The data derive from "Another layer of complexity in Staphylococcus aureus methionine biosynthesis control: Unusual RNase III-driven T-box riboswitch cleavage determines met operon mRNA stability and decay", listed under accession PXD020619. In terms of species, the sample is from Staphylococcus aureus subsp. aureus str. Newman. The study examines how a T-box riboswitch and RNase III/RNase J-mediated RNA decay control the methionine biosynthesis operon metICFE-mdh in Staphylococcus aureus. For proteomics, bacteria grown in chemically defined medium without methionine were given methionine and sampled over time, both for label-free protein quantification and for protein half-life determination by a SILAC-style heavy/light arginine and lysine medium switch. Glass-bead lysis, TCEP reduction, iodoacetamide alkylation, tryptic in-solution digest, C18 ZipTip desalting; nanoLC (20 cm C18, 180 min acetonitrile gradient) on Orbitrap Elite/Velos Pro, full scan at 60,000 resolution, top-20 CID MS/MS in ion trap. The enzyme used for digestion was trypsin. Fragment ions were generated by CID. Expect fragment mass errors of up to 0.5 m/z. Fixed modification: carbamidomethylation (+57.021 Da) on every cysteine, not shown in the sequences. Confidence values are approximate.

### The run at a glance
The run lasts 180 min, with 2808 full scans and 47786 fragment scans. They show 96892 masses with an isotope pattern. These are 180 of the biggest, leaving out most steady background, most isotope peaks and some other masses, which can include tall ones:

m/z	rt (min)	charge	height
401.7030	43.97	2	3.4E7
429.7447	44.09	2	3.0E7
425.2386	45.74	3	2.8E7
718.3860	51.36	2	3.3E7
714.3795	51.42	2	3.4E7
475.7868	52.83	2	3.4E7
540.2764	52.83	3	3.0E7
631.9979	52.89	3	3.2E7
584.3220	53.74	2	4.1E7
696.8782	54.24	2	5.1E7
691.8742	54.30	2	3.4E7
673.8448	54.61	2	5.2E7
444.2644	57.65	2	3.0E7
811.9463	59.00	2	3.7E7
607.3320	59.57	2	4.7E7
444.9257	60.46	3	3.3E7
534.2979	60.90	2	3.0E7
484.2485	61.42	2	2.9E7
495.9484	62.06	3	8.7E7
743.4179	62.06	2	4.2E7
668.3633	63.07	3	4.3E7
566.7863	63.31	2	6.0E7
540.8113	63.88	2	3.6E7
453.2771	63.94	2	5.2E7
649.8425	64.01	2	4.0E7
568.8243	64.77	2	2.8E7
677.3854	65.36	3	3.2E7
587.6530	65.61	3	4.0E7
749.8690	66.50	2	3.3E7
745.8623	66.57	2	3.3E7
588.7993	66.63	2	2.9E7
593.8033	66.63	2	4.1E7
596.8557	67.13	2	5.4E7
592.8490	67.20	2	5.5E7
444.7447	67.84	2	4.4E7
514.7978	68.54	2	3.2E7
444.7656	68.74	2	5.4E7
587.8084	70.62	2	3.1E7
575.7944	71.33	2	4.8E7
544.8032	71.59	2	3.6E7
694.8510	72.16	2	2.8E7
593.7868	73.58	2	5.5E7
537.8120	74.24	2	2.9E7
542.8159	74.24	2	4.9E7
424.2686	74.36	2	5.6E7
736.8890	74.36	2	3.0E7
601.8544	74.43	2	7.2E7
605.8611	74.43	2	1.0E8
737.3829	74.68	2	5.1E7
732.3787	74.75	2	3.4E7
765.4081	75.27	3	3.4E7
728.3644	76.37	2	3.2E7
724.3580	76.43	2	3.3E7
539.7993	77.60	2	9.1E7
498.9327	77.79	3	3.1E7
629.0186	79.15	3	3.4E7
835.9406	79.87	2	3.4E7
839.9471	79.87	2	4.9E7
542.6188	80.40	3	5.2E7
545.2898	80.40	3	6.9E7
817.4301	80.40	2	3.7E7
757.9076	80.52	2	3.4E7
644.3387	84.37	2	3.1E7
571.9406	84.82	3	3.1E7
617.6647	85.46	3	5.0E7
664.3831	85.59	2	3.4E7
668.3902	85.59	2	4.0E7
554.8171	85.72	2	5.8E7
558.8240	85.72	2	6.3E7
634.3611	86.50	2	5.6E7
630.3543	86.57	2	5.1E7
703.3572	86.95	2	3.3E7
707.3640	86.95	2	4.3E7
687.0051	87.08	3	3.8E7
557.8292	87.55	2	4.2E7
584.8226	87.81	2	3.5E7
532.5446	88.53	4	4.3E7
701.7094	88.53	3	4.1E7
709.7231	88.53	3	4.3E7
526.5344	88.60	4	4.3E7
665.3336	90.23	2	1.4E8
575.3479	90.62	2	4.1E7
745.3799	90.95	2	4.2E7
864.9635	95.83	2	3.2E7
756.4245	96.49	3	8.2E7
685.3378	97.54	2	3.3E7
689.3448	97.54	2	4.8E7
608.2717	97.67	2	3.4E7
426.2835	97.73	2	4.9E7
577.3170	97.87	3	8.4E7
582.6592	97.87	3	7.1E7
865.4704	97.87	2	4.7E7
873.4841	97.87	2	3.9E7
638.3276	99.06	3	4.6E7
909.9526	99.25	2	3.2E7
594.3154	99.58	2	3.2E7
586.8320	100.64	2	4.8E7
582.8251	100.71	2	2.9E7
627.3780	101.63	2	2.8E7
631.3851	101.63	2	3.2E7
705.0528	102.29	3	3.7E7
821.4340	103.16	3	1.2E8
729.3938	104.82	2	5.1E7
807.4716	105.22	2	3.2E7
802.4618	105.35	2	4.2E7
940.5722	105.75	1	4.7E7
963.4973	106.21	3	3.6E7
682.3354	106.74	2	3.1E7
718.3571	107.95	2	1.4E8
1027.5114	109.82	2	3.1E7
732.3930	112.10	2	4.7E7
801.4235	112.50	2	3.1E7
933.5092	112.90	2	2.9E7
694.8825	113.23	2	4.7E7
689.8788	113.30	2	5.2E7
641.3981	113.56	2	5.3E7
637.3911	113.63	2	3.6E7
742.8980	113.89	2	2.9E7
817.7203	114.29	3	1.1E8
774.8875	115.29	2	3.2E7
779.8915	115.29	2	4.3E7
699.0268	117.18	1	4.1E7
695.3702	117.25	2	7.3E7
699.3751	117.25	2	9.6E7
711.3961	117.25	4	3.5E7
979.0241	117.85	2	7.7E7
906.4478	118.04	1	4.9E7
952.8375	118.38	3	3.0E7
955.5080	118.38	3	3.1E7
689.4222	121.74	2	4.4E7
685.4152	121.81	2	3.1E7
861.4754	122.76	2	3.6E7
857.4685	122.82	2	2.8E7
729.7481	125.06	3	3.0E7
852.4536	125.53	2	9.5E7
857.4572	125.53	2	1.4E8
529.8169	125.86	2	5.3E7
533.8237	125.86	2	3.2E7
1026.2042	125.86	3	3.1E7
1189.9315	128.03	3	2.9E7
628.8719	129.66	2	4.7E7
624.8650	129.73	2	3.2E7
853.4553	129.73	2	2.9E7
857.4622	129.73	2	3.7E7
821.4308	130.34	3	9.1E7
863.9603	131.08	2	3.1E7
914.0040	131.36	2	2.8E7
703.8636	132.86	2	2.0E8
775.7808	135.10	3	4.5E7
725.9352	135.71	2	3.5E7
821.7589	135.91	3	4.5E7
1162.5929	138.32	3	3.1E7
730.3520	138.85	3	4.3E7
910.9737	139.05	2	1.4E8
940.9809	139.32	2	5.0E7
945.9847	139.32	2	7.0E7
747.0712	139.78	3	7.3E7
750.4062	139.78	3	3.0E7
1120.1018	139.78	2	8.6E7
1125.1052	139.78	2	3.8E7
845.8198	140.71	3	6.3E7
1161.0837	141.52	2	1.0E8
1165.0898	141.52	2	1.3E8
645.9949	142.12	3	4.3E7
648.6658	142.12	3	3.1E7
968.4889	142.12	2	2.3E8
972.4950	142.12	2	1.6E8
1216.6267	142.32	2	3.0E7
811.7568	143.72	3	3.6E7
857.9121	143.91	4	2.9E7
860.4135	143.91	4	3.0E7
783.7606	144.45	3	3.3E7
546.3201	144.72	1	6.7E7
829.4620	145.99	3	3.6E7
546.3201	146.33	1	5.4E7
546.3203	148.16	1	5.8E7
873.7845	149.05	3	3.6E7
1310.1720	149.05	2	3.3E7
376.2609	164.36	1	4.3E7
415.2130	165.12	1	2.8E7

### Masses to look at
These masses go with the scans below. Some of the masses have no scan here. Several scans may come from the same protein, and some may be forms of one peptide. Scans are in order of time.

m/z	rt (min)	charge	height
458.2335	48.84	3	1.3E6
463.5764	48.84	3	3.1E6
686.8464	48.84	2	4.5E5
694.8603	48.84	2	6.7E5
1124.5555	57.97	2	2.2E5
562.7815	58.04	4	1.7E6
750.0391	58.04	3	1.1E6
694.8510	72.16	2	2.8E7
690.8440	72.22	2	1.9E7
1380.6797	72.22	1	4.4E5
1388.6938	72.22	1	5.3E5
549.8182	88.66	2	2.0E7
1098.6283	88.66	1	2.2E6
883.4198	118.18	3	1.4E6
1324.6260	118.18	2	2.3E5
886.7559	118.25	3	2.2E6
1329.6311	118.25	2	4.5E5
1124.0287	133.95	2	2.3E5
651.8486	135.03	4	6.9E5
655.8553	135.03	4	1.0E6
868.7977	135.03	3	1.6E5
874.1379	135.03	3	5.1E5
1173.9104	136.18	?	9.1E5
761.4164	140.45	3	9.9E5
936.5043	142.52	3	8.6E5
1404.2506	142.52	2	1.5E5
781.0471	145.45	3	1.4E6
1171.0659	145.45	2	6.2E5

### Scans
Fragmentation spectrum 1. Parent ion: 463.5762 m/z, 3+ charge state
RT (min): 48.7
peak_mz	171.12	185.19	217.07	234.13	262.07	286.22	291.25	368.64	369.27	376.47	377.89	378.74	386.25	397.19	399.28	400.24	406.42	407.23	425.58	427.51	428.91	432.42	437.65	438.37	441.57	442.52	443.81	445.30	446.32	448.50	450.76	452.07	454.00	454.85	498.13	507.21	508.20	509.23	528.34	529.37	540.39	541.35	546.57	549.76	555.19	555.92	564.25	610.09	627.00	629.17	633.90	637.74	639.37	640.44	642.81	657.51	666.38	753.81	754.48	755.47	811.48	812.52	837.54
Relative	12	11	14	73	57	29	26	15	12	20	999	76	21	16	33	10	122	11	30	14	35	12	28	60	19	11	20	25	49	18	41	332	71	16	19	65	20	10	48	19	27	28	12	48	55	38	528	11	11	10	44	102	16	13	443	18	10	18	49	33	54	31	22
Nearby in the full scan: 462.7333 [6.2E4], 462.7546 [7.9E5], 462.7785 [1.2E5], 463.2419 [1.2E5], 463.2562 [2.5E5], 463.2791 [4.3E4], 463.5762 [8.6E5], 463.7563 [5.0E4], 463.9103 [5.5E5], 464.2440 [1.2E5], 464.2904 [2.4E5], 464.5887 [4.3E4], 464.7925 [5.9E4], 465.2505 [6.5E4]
Fragment annotation:
291.25	y2+
406.42	y3+
386.25	y6++
450.76	y7++
507.21	y8++
564.25	y9++
637.74	y10++
262.07	b2+
549.76	b9++
234.13	a2+
407.23	y3+ iso1
Match: NFNIEDHIDK[Label:13C(6)15N(2)]K[Label:13C(6)15N(2)]
Posterior probability: 0.99
Source protein: 3-oxoacyl-[acyl-carrier-protein] synthase 2 (fabF, Q5TKS0)

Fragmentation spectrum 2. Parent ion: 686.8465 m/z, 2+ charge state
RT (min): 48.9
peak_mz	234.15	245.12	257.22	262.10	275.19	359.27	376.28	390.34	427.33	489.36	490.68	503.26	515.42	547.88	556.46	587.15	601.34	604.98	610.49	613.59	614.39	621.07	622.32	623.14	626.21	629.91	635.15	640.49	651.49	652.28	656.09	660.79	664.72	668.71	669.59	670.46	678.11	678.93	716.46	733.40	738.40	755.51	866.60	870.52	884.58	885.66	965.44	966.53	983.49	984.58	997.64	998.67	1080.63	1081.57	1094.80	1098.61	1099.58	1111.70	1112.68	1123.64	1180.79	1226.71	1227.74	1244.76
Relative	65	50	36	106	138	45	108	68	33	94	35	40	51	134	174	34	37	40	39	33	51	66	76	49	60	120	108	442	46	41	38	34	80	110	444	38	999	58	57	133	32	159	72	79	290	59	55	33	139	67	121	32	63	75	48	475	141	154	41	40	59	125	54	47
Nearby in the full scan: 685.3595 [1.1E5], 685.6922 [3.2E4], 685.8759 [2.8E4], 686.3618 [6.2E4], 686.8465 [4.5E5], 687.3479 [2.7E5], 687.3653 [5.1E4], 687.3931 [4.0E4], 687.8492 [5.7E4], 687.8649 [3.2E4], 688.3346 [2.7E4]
Relative to scan 1, this peptide measures about 16.03 Da lighter. Shared peaks include scan 1's b2+. Shifted by that mass, divided by the ion's charge: that scan's y2+ to 275.19, y3+ to 390.34, y9++ to 556.46, y10++ to 629.91.
Fragment annotation:
275.19	y2+
390.34	y3+
640.49	y5+
755.51	y6+
884.58	y7+
997.64	y8+
1111.70	y9+
556.46	y9++
629.91	y10++
262.10	b2+
376.28	b3+
489.36	b4+
733.40	b6+
870.52	b7+
983.49	b8+
1098.61	b9+
1226.71	b10+
257.22	y2-H2O+
738.40	y6-NH3+
866.60	y7-H2O+
245.12	b2-NH3+
359.27	b3-NH3+
601.34	b5-NH3+
716.46	b6-NH3+
1080.63	b9-H2O+
1081.57	b9-NH3+
234.15	a2+
678.11	parent-H2O++
885.66	y7+ iso1
984.58	b8+ iso1
998.67	y8+ iso1
1099.58	b9+ iso1
1112.68	y9+ iso1
1227.74	b10+ iso1
Match: NFNIEDHIDKK
Posterior probability: 0.99
Source protein: 3-oxoacyl-[acyl-carrier-protein] synthase 2 (fabF, Q5TKS0)

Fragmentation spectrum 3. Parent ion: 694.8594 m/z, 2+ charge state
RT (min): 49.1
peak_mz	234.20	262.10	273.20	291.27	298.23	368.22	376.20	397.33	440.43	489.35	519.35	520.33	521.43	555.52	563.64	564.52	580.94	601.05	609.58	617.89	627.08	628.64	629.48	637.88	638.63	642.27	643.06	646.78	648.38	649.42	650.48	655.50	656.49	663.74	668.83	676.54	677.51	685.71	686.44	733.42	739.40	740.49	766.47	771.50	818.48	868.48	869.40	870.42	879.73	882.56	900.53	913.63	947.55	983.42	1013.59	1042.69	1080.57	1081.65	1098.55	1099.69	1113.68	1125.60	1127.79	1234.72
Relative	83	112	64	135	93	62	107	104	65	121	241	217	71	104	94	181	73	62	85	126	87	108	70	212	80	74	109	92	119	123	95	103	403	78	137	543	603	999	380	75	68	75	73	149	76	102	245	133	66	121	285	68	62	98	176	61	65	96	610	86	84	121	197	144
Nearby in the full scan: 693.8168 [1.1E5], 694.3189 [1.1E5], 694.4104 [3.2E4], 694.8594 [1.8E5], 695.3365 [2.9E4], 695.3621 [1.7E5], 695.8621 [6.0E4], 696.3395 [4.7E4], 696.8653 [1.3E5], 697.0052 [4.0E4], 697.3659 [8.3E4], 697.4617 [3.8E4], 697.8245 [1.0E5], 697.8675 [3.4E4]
The same neutral mass as scan 1, in a different charge state and at about the same time. Shared peaks include that scan's b2+, y2+, y9++ and y10++.
Fragment annotation:
291.27	y2+
519.35	y4+
656.49	y5+
771.50	y6+
900.53	y7+
1013.59	y8+
1127.79	y9+
564.52	y9++
637.88	y10++
262.10	b2+
376.20	b3+
489.35	b4+
733.42	b6+
983.42	b8+
1098.55	b9+
1234.72	b10+
617.89	b10++
273.20	y2-H2O+
882.56	y7-H2O+
555.52	y9-H2O++
1080.57	b9-H2O+
234.20	a2+
685.71	parent-H2O++
1099.69	b9+ iso1
Match: NFNIEDHIDK[Label:13C(6)15N(2)]K[Label:13C(6)15N(2)]
Posterior probability: 0.99
Source protein: 3-oxoacyl-[acyl-carrier-protein] synthase 2 (fabF, Q5TKS0)

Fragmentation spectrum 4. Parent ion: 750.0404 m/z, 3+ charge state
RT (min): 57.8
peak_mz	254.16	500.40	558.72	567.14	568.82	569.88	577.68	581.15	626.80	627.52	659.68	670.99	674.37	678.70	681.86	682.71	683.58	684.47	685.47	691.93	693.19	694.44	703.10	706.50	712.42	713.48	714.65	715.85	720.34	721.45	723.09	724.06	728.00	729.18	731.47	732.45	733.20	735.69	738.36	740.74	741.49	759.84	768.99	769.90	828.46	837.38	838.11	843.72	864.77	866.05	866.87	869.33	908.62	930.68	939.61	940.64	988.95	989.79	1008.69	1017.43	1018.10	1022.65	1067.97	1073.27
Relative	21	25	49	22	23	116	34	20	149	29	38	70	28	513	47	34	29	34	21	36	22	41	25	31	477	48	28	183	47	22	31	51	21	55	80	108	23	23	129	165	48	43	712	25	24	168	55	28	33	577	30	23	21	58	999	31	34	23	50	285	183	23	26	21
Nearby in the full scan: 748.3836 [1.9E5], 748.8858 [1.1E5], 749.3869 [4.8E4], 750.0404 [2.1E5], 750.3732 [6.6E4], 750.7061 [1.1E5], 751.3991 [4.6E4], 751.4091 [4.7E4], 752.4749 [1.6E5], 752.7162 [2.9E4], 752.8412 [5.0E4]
Fragment annotation:
569.88	y10++
627.52	y11++
670.99	y12++
720.34	y13++
768.99	y14++
837.38	y15++
866.05	y16++
939.61	y17++
626.80	y17+++
988.95	y18++
1017.43	y19++
678.70	y19+++
1067.97	y20++
712.42	b7+
908.62	b9+
254.16	b3-H2O+
713.48	b7+ iso1
Match: LTGVFGHPVSDR[Label:13C(6)15N(4)]ENSMTAGPR[Label:13C(6)15N(4)]
Posterior probability: 0.99
Source protein: Catalase (katA, Q99UE2) (or a close relative)

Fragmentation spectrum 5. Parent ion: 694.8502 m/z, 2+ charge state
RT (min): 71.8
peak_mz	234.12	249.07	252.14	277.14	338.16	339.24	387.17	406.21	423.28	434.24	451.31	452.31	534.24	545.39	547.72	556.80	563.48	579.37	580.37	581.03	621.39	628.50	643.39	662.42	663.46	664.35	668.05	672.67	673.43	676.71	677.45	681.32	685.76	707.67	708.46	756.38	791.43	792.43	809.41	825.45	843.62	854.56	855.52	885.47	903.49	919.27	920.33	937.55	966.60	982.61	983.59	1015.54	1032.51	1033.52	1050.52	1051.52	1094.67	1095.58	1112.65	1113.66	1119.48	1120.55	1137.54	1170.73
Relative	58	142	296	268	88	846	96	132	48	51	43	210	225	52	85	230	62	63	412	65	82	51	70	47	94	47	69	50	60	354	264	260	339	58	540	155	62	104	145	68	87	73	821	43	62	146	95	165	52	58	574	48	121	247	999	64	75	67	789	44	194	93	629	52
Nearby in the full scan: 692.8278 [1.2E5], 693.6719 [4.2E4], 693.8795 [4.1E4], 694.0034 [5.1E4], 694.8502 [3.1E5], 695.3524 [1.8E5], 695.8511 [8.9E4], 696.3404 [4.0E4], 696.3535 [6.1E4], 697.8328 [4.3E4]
Fragment annotation:
252.14	y2+
339.24	y3+
452.31	y4+
580.37	y5+
708.46	y6+
855.52	y7+
983.59	y8+
1112.65	y9+
556.80	y9++
621.39	y10++
277.14	b2+
406.21	b3+
534.24	b4+
681.32	b5+
809.41	b6+
937.55	b7+
1050.52	b8+
1137.54	b9+
234.12	y2-H2O+
434.24	y4-H2O+
966.60	y8-NH3+
1094.67	y9-H2O+
791.43	b6-H2O+
792.43	b6-NH3+
1032.51	b8-H2O+
1033.52	b8-NH3+
1119.48	b9-H2O+
249.07	a2+
685.76	parent-H2O++
1051.52	b8+ iso1
1113.66	y9+ iso1
Match: FEEQFQQLSPK[Label:13C(6)15N(2)]
Posterior probability: 0.99
Source protein: Type VII secretion system extracellular protein A (esxA, P0C046)

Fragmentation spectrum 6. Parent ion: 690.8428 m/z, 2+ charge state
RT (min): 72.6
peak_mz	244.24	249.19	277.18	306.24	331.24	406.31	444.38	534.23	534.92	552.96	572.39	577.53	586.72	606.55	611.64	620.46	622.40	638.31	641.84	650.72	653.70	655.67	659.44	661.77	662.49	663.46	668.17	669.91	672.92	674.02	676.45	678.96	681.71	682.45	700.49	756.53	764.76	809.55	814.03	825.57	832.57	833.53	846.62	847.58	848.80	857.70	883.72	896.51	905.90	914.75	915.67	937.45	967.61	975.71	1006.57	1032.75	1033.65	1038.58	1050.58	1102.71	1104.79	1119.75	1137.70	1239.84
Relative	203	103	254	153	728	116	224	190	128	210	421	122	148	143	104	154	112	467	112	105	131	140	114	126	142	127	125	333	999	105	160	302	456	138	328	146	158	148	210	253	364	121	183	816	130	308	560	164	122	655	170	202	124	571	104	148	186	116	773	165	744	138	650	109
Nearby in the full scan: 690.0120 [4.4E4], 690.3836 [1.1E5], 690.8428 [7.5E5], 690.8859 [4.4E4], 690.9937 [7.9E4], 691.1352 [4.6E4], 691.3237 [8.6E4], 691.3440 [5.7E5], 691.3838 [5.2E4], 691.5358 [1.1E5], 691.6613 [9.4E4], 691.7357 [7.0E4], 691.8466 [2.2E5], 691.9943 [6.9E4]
Relative to scan 5, the neutral mass is about 8.01 Da lighter. The peaks in common include scan 5's b2+, b3+, b4+, b6+, b7+, b8+ and b9+. Moved by the same mass: scan 5's y2+ to 244.24, y3+ to 331.24, y4+ to 444.38, y5+ to 572.39, y6+ to 700.49.
Fragment annotation:
244.24	y2+
331.24	y3+
444.38	y4+
572.39	y5+
700.49	y6+
847.58	y7+
975.71	y8+
1104.79	y9+
552.96	y9++
277.18	b2+
406.31	b3+
534.23	b4+
809.55	b6+
937.45	b7+
1050.58	b8+
1137.70	b9+
1033.65	b8-NH3+
249.19	a2+
681.71	parent-H2O++
Match: FEEQFQQLSPK
Posterior probability: 0.99
Source protein: Type VII secretion system extracellular protein A (esxA, P0C046)

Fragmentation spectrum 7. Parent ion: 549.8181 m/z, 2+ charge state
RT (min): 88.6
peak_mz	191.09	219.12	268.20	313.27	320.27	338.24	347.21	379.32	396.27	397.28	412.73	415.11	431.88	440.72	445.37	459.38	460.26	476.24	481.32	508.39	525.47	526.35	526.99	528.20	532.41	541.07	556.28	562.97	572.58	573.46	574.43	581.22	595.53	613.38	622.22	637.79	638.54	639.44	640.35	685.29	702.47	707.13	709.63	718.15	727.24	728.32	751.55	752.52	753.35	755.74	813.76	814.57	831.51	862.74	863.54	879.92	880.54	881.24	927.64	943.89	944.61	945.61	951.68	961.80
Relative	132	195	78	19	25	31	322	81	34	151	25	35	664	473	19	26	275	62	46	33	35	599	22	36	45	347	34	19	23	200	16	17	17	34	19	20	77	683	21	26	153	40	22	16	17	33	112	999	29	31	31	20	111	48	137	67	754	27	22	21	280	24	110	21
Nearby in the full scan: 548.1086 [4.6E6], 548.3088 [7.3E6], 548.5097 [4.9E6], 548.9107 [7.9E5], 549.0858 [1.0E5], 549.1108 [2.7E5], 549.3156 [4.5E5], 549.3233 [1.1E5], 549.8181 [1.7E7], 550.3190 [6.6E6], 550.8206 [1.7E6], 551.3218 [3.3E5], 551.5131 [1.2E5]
Fragment annotation:
268.20	y2+
397.28	y3+
526.35	y4+
639.44	y5+
320.27	y5++
752.52	y6+
880.54	y7+
440.72	y7++
951.68	y8+
219.12	b2+
347.21	b3+
460.26	b4+
573.46	b5+
702.47	b6+
831.51	b7+
944.61	b8+
379.32	y3-H2O+
508.39	y4-H2O+
863.54	y7-NH3+
431.88	y7-H2O++
556.28	b5-NH3+
191.09	a2+
541.07	parent-H2O++
574.43	b5+ iso1
640.35	y5+ iso1
753.35	y6+ iso1
945.61	b8+ iso1
Match: FAQLLEEIK[Label:13C(6)15N(2)]
Posterior probability: 0.99
Source protein: Type VII secretion system extracellular protein A (esxA, P0C046)

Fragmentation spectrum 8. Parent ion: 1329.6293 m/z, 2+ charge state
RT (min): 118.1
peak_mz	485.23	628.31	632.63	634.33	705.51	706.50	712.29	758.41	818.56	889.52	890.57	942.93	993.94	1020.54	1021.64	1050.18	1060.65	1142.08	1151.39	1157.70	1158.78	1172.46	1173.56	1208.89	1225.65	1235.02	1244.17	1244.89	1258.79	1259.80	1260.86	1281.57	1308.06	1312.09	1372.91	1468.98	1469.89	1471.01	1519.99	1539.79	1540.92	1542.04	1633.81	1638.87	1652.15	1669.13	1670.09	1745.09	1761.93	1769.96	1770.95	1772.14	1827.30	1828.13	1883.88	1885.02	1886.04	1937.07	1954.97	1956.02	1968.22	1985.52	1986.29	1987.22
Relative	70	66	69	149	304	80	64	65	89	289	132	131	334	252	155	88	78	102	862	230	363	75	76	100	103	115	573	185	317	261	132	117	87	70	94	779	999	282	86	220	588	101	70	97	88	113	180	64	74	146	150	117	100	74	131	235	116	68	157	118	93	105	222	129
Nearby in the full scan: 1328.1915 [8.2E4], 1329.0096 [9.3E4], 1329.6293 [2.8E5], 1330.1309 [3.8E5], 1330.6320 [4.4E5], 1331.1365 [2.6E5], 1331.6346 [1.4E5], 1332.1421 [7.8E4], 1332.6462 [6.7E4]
Fragment annotation:
634.33	y6+
705.51	y7+
818.56	y8+
1020.54	y10+
1157.70	y11+
1258.79	y12+
1468.98	y14+
1539.79	y15+
1669.13	y16+
1883.88	y19+
942.93	y19++
1638.87	b17+
1158.78	b24++
758.41	b8-NH3+
1172.46	b13-H2O+
1173.56	b13-NH3+
1937.07	b20-NH3+
889.52	b10+ or y9+
1769.96	y17+ or b18+
706.50	y7+ iso1
1021.64	y10+ iso1
1259.80	y12+ iso1
Match: GDADAMITGGTEAPITHMAIAGFSASR[Label:13C(6)15N(4)]
Posterior probability: 0.99
Source protein: 3-oxoacyl-[acyl-carrier-protein] synthase 2 (fabF, Q5TKS0)

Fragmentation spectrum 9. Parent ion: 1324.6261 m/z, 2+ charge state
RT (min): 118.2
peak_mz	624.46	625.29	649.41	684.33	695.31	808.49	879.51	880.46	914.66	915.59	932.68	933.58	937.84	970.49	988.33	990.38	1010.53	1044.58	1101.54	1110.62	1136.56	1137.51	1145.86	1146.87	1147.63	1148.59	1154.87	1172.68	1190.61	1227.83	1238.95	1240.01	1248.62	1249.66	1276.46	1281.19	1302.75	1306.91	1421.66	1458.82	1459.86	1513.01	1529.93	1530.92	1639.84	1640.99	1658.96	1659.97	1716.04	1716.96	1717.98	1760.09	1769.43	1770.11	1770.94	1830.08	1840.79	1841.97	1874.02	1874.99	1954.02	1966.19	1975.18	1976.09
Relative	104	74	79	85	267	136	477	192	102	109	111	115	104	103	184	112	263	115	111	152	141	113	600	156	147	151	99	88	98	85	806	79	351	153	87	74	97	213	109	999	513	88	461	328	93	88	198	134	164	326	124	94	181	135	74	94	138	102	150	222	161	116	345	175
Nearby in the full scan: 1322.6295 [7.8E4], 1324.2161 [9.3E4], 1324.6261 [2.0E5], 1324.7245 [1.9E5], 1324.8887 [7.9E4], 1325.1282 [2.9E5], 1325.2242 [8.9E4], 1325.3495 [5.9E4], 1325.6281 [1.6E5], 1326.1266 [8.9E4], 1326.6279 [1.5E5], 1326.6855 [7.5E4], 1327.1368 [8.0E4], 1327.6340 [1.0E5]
Relative to scan 8, this peptide measures about 10.01 Da lighter. Shifted by that mass: that scan's y6+ to 624.46, y7+ to 695.31, y8+ to 808.49, y10+ to 1010.53, y12+ to 1248.62.
Fragment annotation:
624.46	y6+
695.31	y7+
808.49	y8+
879.51	y9+
1010.53	y10+
1248.62	y12+
1458.82	y14+
1529.93	y15+
1658.96	y16+
1760.09	y17+
1874.02	y19+
937.84	y19++
1975.18	y20+
988.33	y20++
1044.58	y21++
1145.86	y23++
1238.95	y25++
990.38	b11+
1190.61	b13+
1840.79	b19+
1954.02	b20+
1101.54	b12-H2O+
1172.68	b13-H2O+
880.46	y9+ iso1
1249.66	y12+ iso1
1459.86	y14+ iso1
1530.92	y15+ iso1
1659.97	y16+ iso1
1841.97	b19+ iso1
1976.09	y20+ iso1
Match: GDADAMITGGTEAPITHMAIAGFSASR
Posterior probability: 0.99
Source protein: 3-oxoacyl-[acyl-carrier-protein] synthase 2 (fabF, Q5TKS0)

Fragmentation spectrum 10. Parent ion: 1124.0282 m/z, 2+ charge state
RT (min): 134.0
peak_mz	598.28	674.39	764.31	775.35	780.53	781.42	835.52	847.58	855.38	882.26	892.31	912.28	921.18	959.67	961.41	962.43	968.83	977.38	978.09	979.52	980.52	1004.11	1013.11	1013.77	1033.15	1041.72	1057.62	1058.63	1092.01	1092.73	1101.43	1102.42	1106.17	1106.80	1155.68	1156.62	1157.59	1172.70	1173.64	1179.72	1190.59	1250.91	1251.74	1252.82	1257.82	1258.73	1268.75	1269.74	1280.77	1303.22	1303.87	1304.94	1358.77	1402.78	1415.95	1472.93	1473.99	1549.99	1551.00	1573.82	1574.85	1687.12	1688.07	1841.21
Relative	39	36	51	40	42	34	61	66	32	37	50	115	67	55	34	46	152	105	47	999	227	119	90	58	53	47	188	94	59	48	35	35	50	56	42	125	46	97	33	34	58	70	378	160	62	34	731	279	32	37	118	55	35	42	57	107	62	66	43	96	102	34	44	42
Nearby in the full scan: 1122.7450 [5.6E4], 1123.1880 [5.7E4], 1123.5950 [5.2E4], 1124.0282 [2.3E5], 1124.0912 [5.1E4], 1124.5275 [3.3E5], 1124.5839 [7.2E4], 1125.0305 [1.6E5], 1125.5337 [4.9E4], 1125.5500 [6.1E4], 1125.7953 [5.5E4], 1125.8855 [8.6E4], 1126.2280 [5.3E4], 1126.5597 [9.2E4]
Against scan 9, the neutral mass is about 401.20 Da lighter. Recurring here: scan 9's b13+. Shifted by that mass: scan 9's y12+ to 847.58 (y8+ here), y14+ to 1057.62 (y10+ here), y16+ to 1257.82 (y12+ here), y17+ to 1358.77 (y13+ here), y19+ to 1472.93 (y15+ here).
Fragment annotation:
847.58	y8+
1057.62	y10+
1257.82	y12+
1358.77	y13+
1415.95	y14+
1472.93	y15+
1573.82	y16+
1687.12	y17+
674.39	b7+
775.35	b8+
1190.59	b13+
1013.11	b21++
1172.70	b13-H2O+
912.28	b19-H2O++
968.83	b20-H2O++
1004.11	b21-H2O++
1058.63	y10+ iso1
1173.64	b13-H2O+ iso1
1258.73	y12+ iso1
1473.99	y15+ iso1
1574.85	y16+ iso1
Match: GDADAMITGGTEAPITHMAIAGF
Posterior probability: 0.99
Source protein: 3-oxoacyl-[acyl-carrier-protein] synthase 2 (fabF, Q5TKS0)

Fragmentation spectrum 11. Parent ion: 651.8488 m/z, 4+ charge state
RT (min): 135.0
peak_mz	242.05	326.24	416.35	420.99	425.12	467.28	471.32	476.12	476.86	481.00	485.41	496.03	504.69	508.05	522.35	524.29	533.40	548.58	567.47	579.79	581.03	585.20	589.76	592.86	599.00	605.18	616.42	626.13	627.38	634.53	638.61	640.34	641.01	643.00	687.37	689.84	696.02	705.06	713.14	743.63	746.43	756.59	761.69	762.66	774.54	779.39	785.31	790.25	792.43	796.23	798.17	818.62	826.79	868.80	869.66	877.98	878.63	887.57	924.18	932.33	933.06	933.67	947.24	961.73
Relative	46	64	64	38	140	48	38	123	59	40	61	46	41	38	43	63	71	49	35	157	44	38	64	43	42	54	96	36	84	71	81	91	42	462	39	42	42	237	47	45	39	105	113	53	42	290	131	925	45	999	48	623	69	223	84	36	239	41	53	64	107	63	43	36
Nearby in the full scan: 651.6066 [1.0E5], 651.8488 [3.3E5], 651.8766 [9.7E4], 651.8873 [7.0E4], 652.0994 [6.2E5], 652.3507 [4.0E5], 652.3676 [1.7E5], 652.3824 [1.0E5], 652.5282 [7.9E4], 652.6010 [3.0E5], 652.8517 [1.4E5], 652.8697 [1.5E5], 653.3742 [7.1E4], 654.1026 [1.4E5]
Fragment annotation:
640.34	y12++
705.06	y13++
761.69	y14++
790.25	y15++
818.62	y16++
579.79	y17+++
933.06	y19++
796.23	y24+++
627.38	b6+
599.00	b13++
779.39	b8-H2O+
868.80	y17++ or b9+
Match: SMTGHLLGATGGIEAIFSALSIKDSK
Posterior probability: 0.99
Source protein: 3-oxoacyl-[acyl-carrier-protein] synthase 2 (fabF, Q5TKS0)

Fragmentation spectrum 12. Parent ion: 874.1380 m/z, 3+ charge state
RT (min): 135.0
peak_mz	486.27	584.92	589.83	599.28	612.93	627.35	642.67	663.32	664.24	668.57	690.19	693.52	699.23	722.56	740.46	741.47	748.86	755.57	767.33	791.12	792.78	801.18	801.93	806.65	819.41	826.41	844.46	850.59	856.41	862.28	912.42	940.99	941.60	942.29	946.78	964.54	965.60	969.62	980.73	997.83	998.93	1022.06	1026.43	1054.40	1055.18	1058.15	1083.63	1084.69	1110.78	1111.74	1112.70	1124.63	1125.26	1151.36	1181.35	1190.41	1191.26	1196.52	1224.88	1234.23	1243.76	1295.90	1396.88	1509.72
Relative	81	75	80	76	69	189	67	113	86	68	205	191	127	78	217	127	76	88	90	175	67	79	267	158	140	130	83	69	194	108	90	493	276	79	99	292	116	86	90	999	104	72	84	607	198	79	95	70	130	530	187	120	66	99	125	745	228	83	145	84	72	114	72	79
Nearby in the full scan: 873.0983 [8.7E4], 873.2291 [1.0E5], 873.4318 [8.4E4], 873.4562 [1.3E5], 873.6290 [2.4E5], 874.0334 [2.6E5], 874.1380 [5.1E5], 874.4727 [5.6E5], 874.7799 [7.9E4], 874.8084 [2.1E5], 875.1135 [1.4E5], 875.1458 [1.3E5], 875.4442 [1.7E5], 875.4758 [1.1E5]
Fragment annotation:
693.52	y6+
806.65	y7+
1111.74	y10+
612.93	y11++
1295.90	y12+
940.99	y19++
997.83	y20++
1054.40	y21++
748.86	y22+++
1151.36	y23++
627.35	b6+
740.46	b7+
969.62	b10+
1083.63	b12+
663.32	b14++
1396.88	b15+
699.23	b15++
1509.72	b16+
1190.41	b24++
722.56	b7-H2O+
850.59	b9-H2O+
1181.35	b24-H2O++
486.27	a5+
755.57	b16++ or b23+++
964.54	b20++ or y9+
1224.88	y11+ or b25-H2O++
741.47	b7+ iso1
1084.69	b12+ iso1
1112.70	y10+ iso1
Match: SMTGHLLGATGGIEAIFSALSIK[Label:13C(6)15N(2)]DSK[Label:13C(6)15N(2)]
Posterior probability: 0.99
Source protein: 3-oxoacyl-[acyl-carrier-protein] synthase 2 (fabF, Q5TKS0)

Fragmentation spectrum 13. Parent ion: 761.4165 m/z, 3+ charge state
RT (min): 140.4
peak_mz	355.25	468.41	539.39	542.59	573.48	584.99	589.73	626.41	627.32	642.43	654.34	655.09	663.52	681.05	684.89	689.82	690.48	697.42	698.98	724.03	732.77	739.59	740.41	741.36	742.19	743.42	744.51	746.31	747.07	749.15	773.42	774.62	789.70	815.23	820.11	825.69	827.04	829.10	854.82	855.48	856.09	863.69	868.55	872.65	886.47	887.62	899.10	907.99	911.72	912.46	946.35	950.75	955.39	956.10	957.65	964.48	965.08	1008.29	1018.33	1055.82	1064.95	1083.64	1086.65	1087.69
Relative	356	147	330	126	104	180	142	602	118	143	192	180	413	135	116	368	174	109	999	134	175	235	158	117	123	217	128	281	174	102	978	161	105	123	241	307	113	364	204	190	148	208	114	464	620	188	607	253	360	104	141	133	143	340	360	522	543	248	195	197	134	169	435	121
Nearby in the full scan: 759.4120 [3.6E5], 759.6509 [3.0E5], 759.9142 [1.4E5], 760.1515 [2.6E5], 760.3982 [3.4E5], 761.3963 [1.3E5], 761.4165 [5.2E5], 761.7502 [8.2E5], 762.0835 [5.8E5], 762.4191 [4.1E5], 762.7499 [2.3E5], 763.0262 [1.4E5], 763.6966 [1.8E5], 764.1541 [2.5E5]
Relative to scan 12, this peptide measures about 338.16 Da lighter. Shared peaks include that scan's b14++ and b15++. Moved by the same mass: scan 12's y6+ to 355.25 (y3+ here), y7+ to 468.41 (y4+ here), y10+ to 773.42 (y7+ here), y12+ to 957.65 (y9+ here).
Fragment annotation:
355.25	y3+
468.41	y4+
539.39	y5+
626.41	y6+
773.42	y7+
886.47	y8+
957.65	y9+
1086.65	y10+
743.42	y15++
542.59	b12++
663.52	b14++
698.98	b15++
829.10	b17++
872.65	b18++
907.99	b19++
964.48	b20++
1008.29	b21++
689.82	b15-H2O++
899.10	b19-H2O++
868.55	y8-H2O+ or b9+
774.62	y7+ iso1
887.62	y8+ iso1
1087.69	y10+ iso1
Match: SMTGHLLGATGGIEAIFSALSIK[Label:13C(6)15N(2)]
Posterior probability: 0.99
Source protein: 3-oxoacyl-[acyl-carrier-protein] synthase 2 (fabF, Q5TKS0)

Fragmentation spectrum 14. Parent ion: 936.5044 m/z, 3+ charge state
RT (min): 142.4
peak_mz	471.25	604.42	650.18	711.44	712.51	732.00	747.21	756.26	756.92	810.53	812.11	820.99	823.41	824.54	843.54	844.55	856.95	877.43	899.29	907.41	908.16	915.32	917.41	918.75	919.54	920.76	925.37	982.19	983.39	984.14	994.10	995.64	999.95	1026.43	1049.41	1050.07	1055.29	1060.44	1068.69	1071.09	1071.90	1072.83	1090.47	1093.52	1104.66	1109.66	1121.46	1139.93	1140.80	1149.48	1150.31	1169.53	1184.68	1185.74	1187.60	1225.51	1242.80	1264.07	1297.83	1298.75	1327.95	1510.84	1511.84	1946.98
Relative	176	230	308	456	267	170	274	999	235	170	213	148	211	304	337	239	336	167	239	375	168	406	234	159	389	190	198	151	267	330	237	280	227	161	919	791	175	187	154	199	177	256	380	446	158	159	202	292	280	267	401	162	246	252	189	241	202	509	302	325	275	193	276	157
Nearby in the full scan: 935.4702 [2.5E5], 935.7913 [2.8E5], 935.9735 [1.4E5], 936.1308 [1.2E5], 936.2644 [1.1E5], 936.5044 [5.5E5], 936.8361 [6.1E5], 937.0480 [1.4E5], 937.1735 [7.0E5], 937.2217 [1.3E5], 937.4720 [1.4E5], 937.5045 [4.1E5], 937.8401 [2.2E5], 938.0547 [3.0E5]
Fragment annotation:
711.44	y7+
810.53	y8+
995.64	y10+
1298.75	y13+
650.18	y13++
1510.84	y15+
756.26	y15++
983.39	y19++
843.54	b7+
1184.68	b10+
1297.83	b11+
820.99	b14++
907.41	b16++
999.95	b18++
1049.41	b19++
1149.48	b21++
812.11	b14-H2O++
712.51	y7+ iso1
Match: R[Label:13C(6)15N(4)]VSPFFVPMLIPDMATGQVSIDLGAK[Label:13C(6)15N(2)]
Posterior probability: 0.90
Source protein: 3-oxoacyl-[acyl-carrier-protein] synthase 2 (fabF, Q5TKS0)

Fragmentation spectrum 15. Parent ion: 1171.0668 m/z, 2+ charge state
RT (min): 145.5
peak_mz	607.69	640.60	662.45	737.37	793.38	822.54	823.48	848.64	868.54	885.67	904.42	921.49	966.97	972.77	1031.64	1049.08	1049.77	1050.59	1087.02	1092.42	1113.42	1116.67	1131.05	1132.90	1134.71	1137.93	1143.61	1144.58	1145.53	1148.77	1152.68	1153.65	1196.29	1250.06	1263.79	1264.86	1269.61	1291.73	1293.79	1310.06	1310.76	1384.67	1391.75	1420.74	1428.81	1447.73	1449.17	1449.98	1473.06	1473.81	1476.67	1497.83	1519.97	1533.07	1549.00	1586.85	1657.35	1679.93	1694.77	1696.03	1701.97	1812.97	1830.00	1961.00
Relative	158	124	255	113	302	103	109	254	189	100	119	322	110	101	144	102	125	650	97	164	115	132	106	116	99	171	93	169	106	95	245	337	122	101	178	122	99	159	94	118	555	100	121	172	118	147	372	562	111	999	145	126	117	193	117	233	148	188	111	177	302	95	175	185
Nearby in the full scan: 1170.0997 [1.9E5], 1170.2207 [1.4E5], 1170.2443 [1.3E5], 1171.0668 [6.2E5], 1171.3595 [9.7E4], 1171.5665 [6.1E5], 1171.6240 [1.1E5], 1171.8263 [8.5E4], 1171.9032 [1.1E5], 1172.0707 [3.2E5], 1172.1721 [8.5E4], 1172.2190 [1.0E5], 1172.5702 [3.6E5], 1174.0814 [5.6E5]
Fragment annotation:
662.45	y5+
793.38	y6+
921.49	y7+
1050.59	y8+
1310.76	y10+
1473.81	y11+
1586.85	y12+
1701.97	y13+
1830.00	y14+
1961.00	y15+
640.60	b6+
868.54	b8+
1031.64	b9+
1291.73	b11+
1420.74	b12+
1549.00	b13+
1679.93	b14+
904.42	y7-NH3+
1812.97	y14-NH3+
1263.79	a11+
737.37	y11++ or b7-H2O+
Match: GPLLMQDIYFLEQMSQFDR[Label:13C(6)15N(4)]
Posterior probability: 0.99
Source protein: Catalase (katA, Q99UE2) (or a close relative)

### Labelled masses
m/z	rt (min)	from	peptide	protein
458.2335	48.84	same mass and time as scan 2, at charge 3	NFNIEDHIDKK	fabF
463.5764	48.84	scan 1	NFNIEDHIDK[Label:13C(6)15N(2)]K[Label:13C(6)15N(2)]	fabF
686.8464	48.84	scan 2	NFNIEDHIDKK	fabF
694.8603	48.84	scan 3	NFNIEDHIDK[Label:13C(6)15N(2)]K[Label:13C(6)15N(2)]	fabF
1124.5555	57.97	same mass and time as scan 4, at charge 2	LTGVFGHPVSDR[Label:13C(6)15N(4)]ENSMTAGPR[Label:13C(6)15N(4)]	katA (or a close relative)
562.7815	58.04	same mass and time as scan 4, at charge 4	LTGVFGHPVSDR[Label:13C(6)15N(4)]ENSMTAGPR[Label:13C(6)15N(4)]	katA (or a close relative)
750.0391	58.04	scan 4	LTGVFGHPVSDR[Label:13C(6)15N(4)]ENSMTAGPR[Label:13C(6)15N(4)]	katA (or a close relative)
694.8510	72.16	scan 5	FEEQFQQLSPK[Label:13C(6)15N(2)]	esxA
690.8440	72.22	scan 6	FEEQFQQLSPK	esxA
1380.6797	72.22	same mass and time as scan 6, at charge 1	FEEQFQQLSPK	esxA
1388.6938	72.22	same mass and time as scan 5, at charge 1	FEEQFQQLSPK[Label:13C(6)15N(2)]	esxA
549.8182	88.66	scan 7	FAQLLEEIK[Label:13C(6)15N(2)]	esxA
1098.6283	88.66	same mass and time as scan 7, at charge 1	FAQLLEEIK[Label:13C(6)15N(2)]	esxA
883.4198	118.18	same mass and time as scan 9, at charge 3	GDADAMITGGTEAPITHMAIAGFSASR	fabF
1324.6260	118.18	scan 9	GDADAMITGGTEAPITHMAIAGFSASR	fabF
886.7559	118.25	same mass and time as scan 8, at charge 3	GDADAMITGGTEAPITHMAIAGFSASR[Label:13C(6)15N(4)]	fabF
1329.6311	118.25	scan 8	GDADAMITGGTEAPITHMAIAGFSASR[Label:13C(6)15N(4)]	fabF
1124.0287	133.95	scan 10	GDADAMITGGTEAPITHMAIAGF	fabF
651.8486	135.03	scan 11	SMTGHLLGATGGIEAIFSALSIKDSK	fabF
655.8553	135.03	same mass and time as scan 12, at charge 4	SMTGHLLGATGGIEAIFSALSIK[Label:13C(6)15N(2)]DSK[Label:13C(6)15N(2)]	fabF
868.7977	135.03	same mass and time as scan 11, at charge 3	SMTGHLLGATGGIEAIFSALSIKDSK	fabF
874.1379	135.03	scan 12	SMTGHLLGATGGIEAIFSALSIK[Label:13C(6)15N(2)]DSK[Label:13C(6)15N(2)]	fabF
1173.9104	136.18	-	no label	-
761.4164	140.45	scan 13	SMTGHLLGATGGIEAIFSALSIK[Label:13C(6)15N(2)]	fabF
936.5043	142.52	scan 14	R[Label:13C(6)15N(4)]VSPFFVPMLIPDMATGQVSIDLGAK[Label:13C(6)15N(2)]	fabF
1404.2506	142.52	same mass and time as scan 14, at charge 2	R[Label:13C(6)15N(4)]VSPFFVPMLIPDMATGQVSIDLGAK[Label:13C(6)15N(2)]	fabF
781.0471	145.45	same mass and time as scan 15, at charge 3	GPLLMQDIYFLEQMSQFDR[Label:13C(6)15N(4)]	katA (or a close relative)
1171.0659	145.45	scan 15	GPLLMQDIYFLEQMSQFDR[Label:13C(6)15N(4)]	katA (or a close relative)

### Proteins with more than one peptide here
- Scans 1, 2, 3, 8, 9, 10, 11, 12, 13 and 14: 6 peptides of 3-oxoacyl-[acyl-carrier-protein] synthase 2 (fabF, Q5TKS0). These scans cover residues 50-60, 123-148, 175-201 and 330-355 of its 403 residues.
- Scans 4 and 15: 2 peptides of Catalase (katA, Q99UE2). These scans cover residues 8-47 of its 505 residues. Each could also come from a close relative.
- Scans 5, 6 and 7: 2 peptides of Type VII secretion system extracellular protein A (esxA, P0C046). These scans cover residues 51-61 and 65-73 of its 97 residues.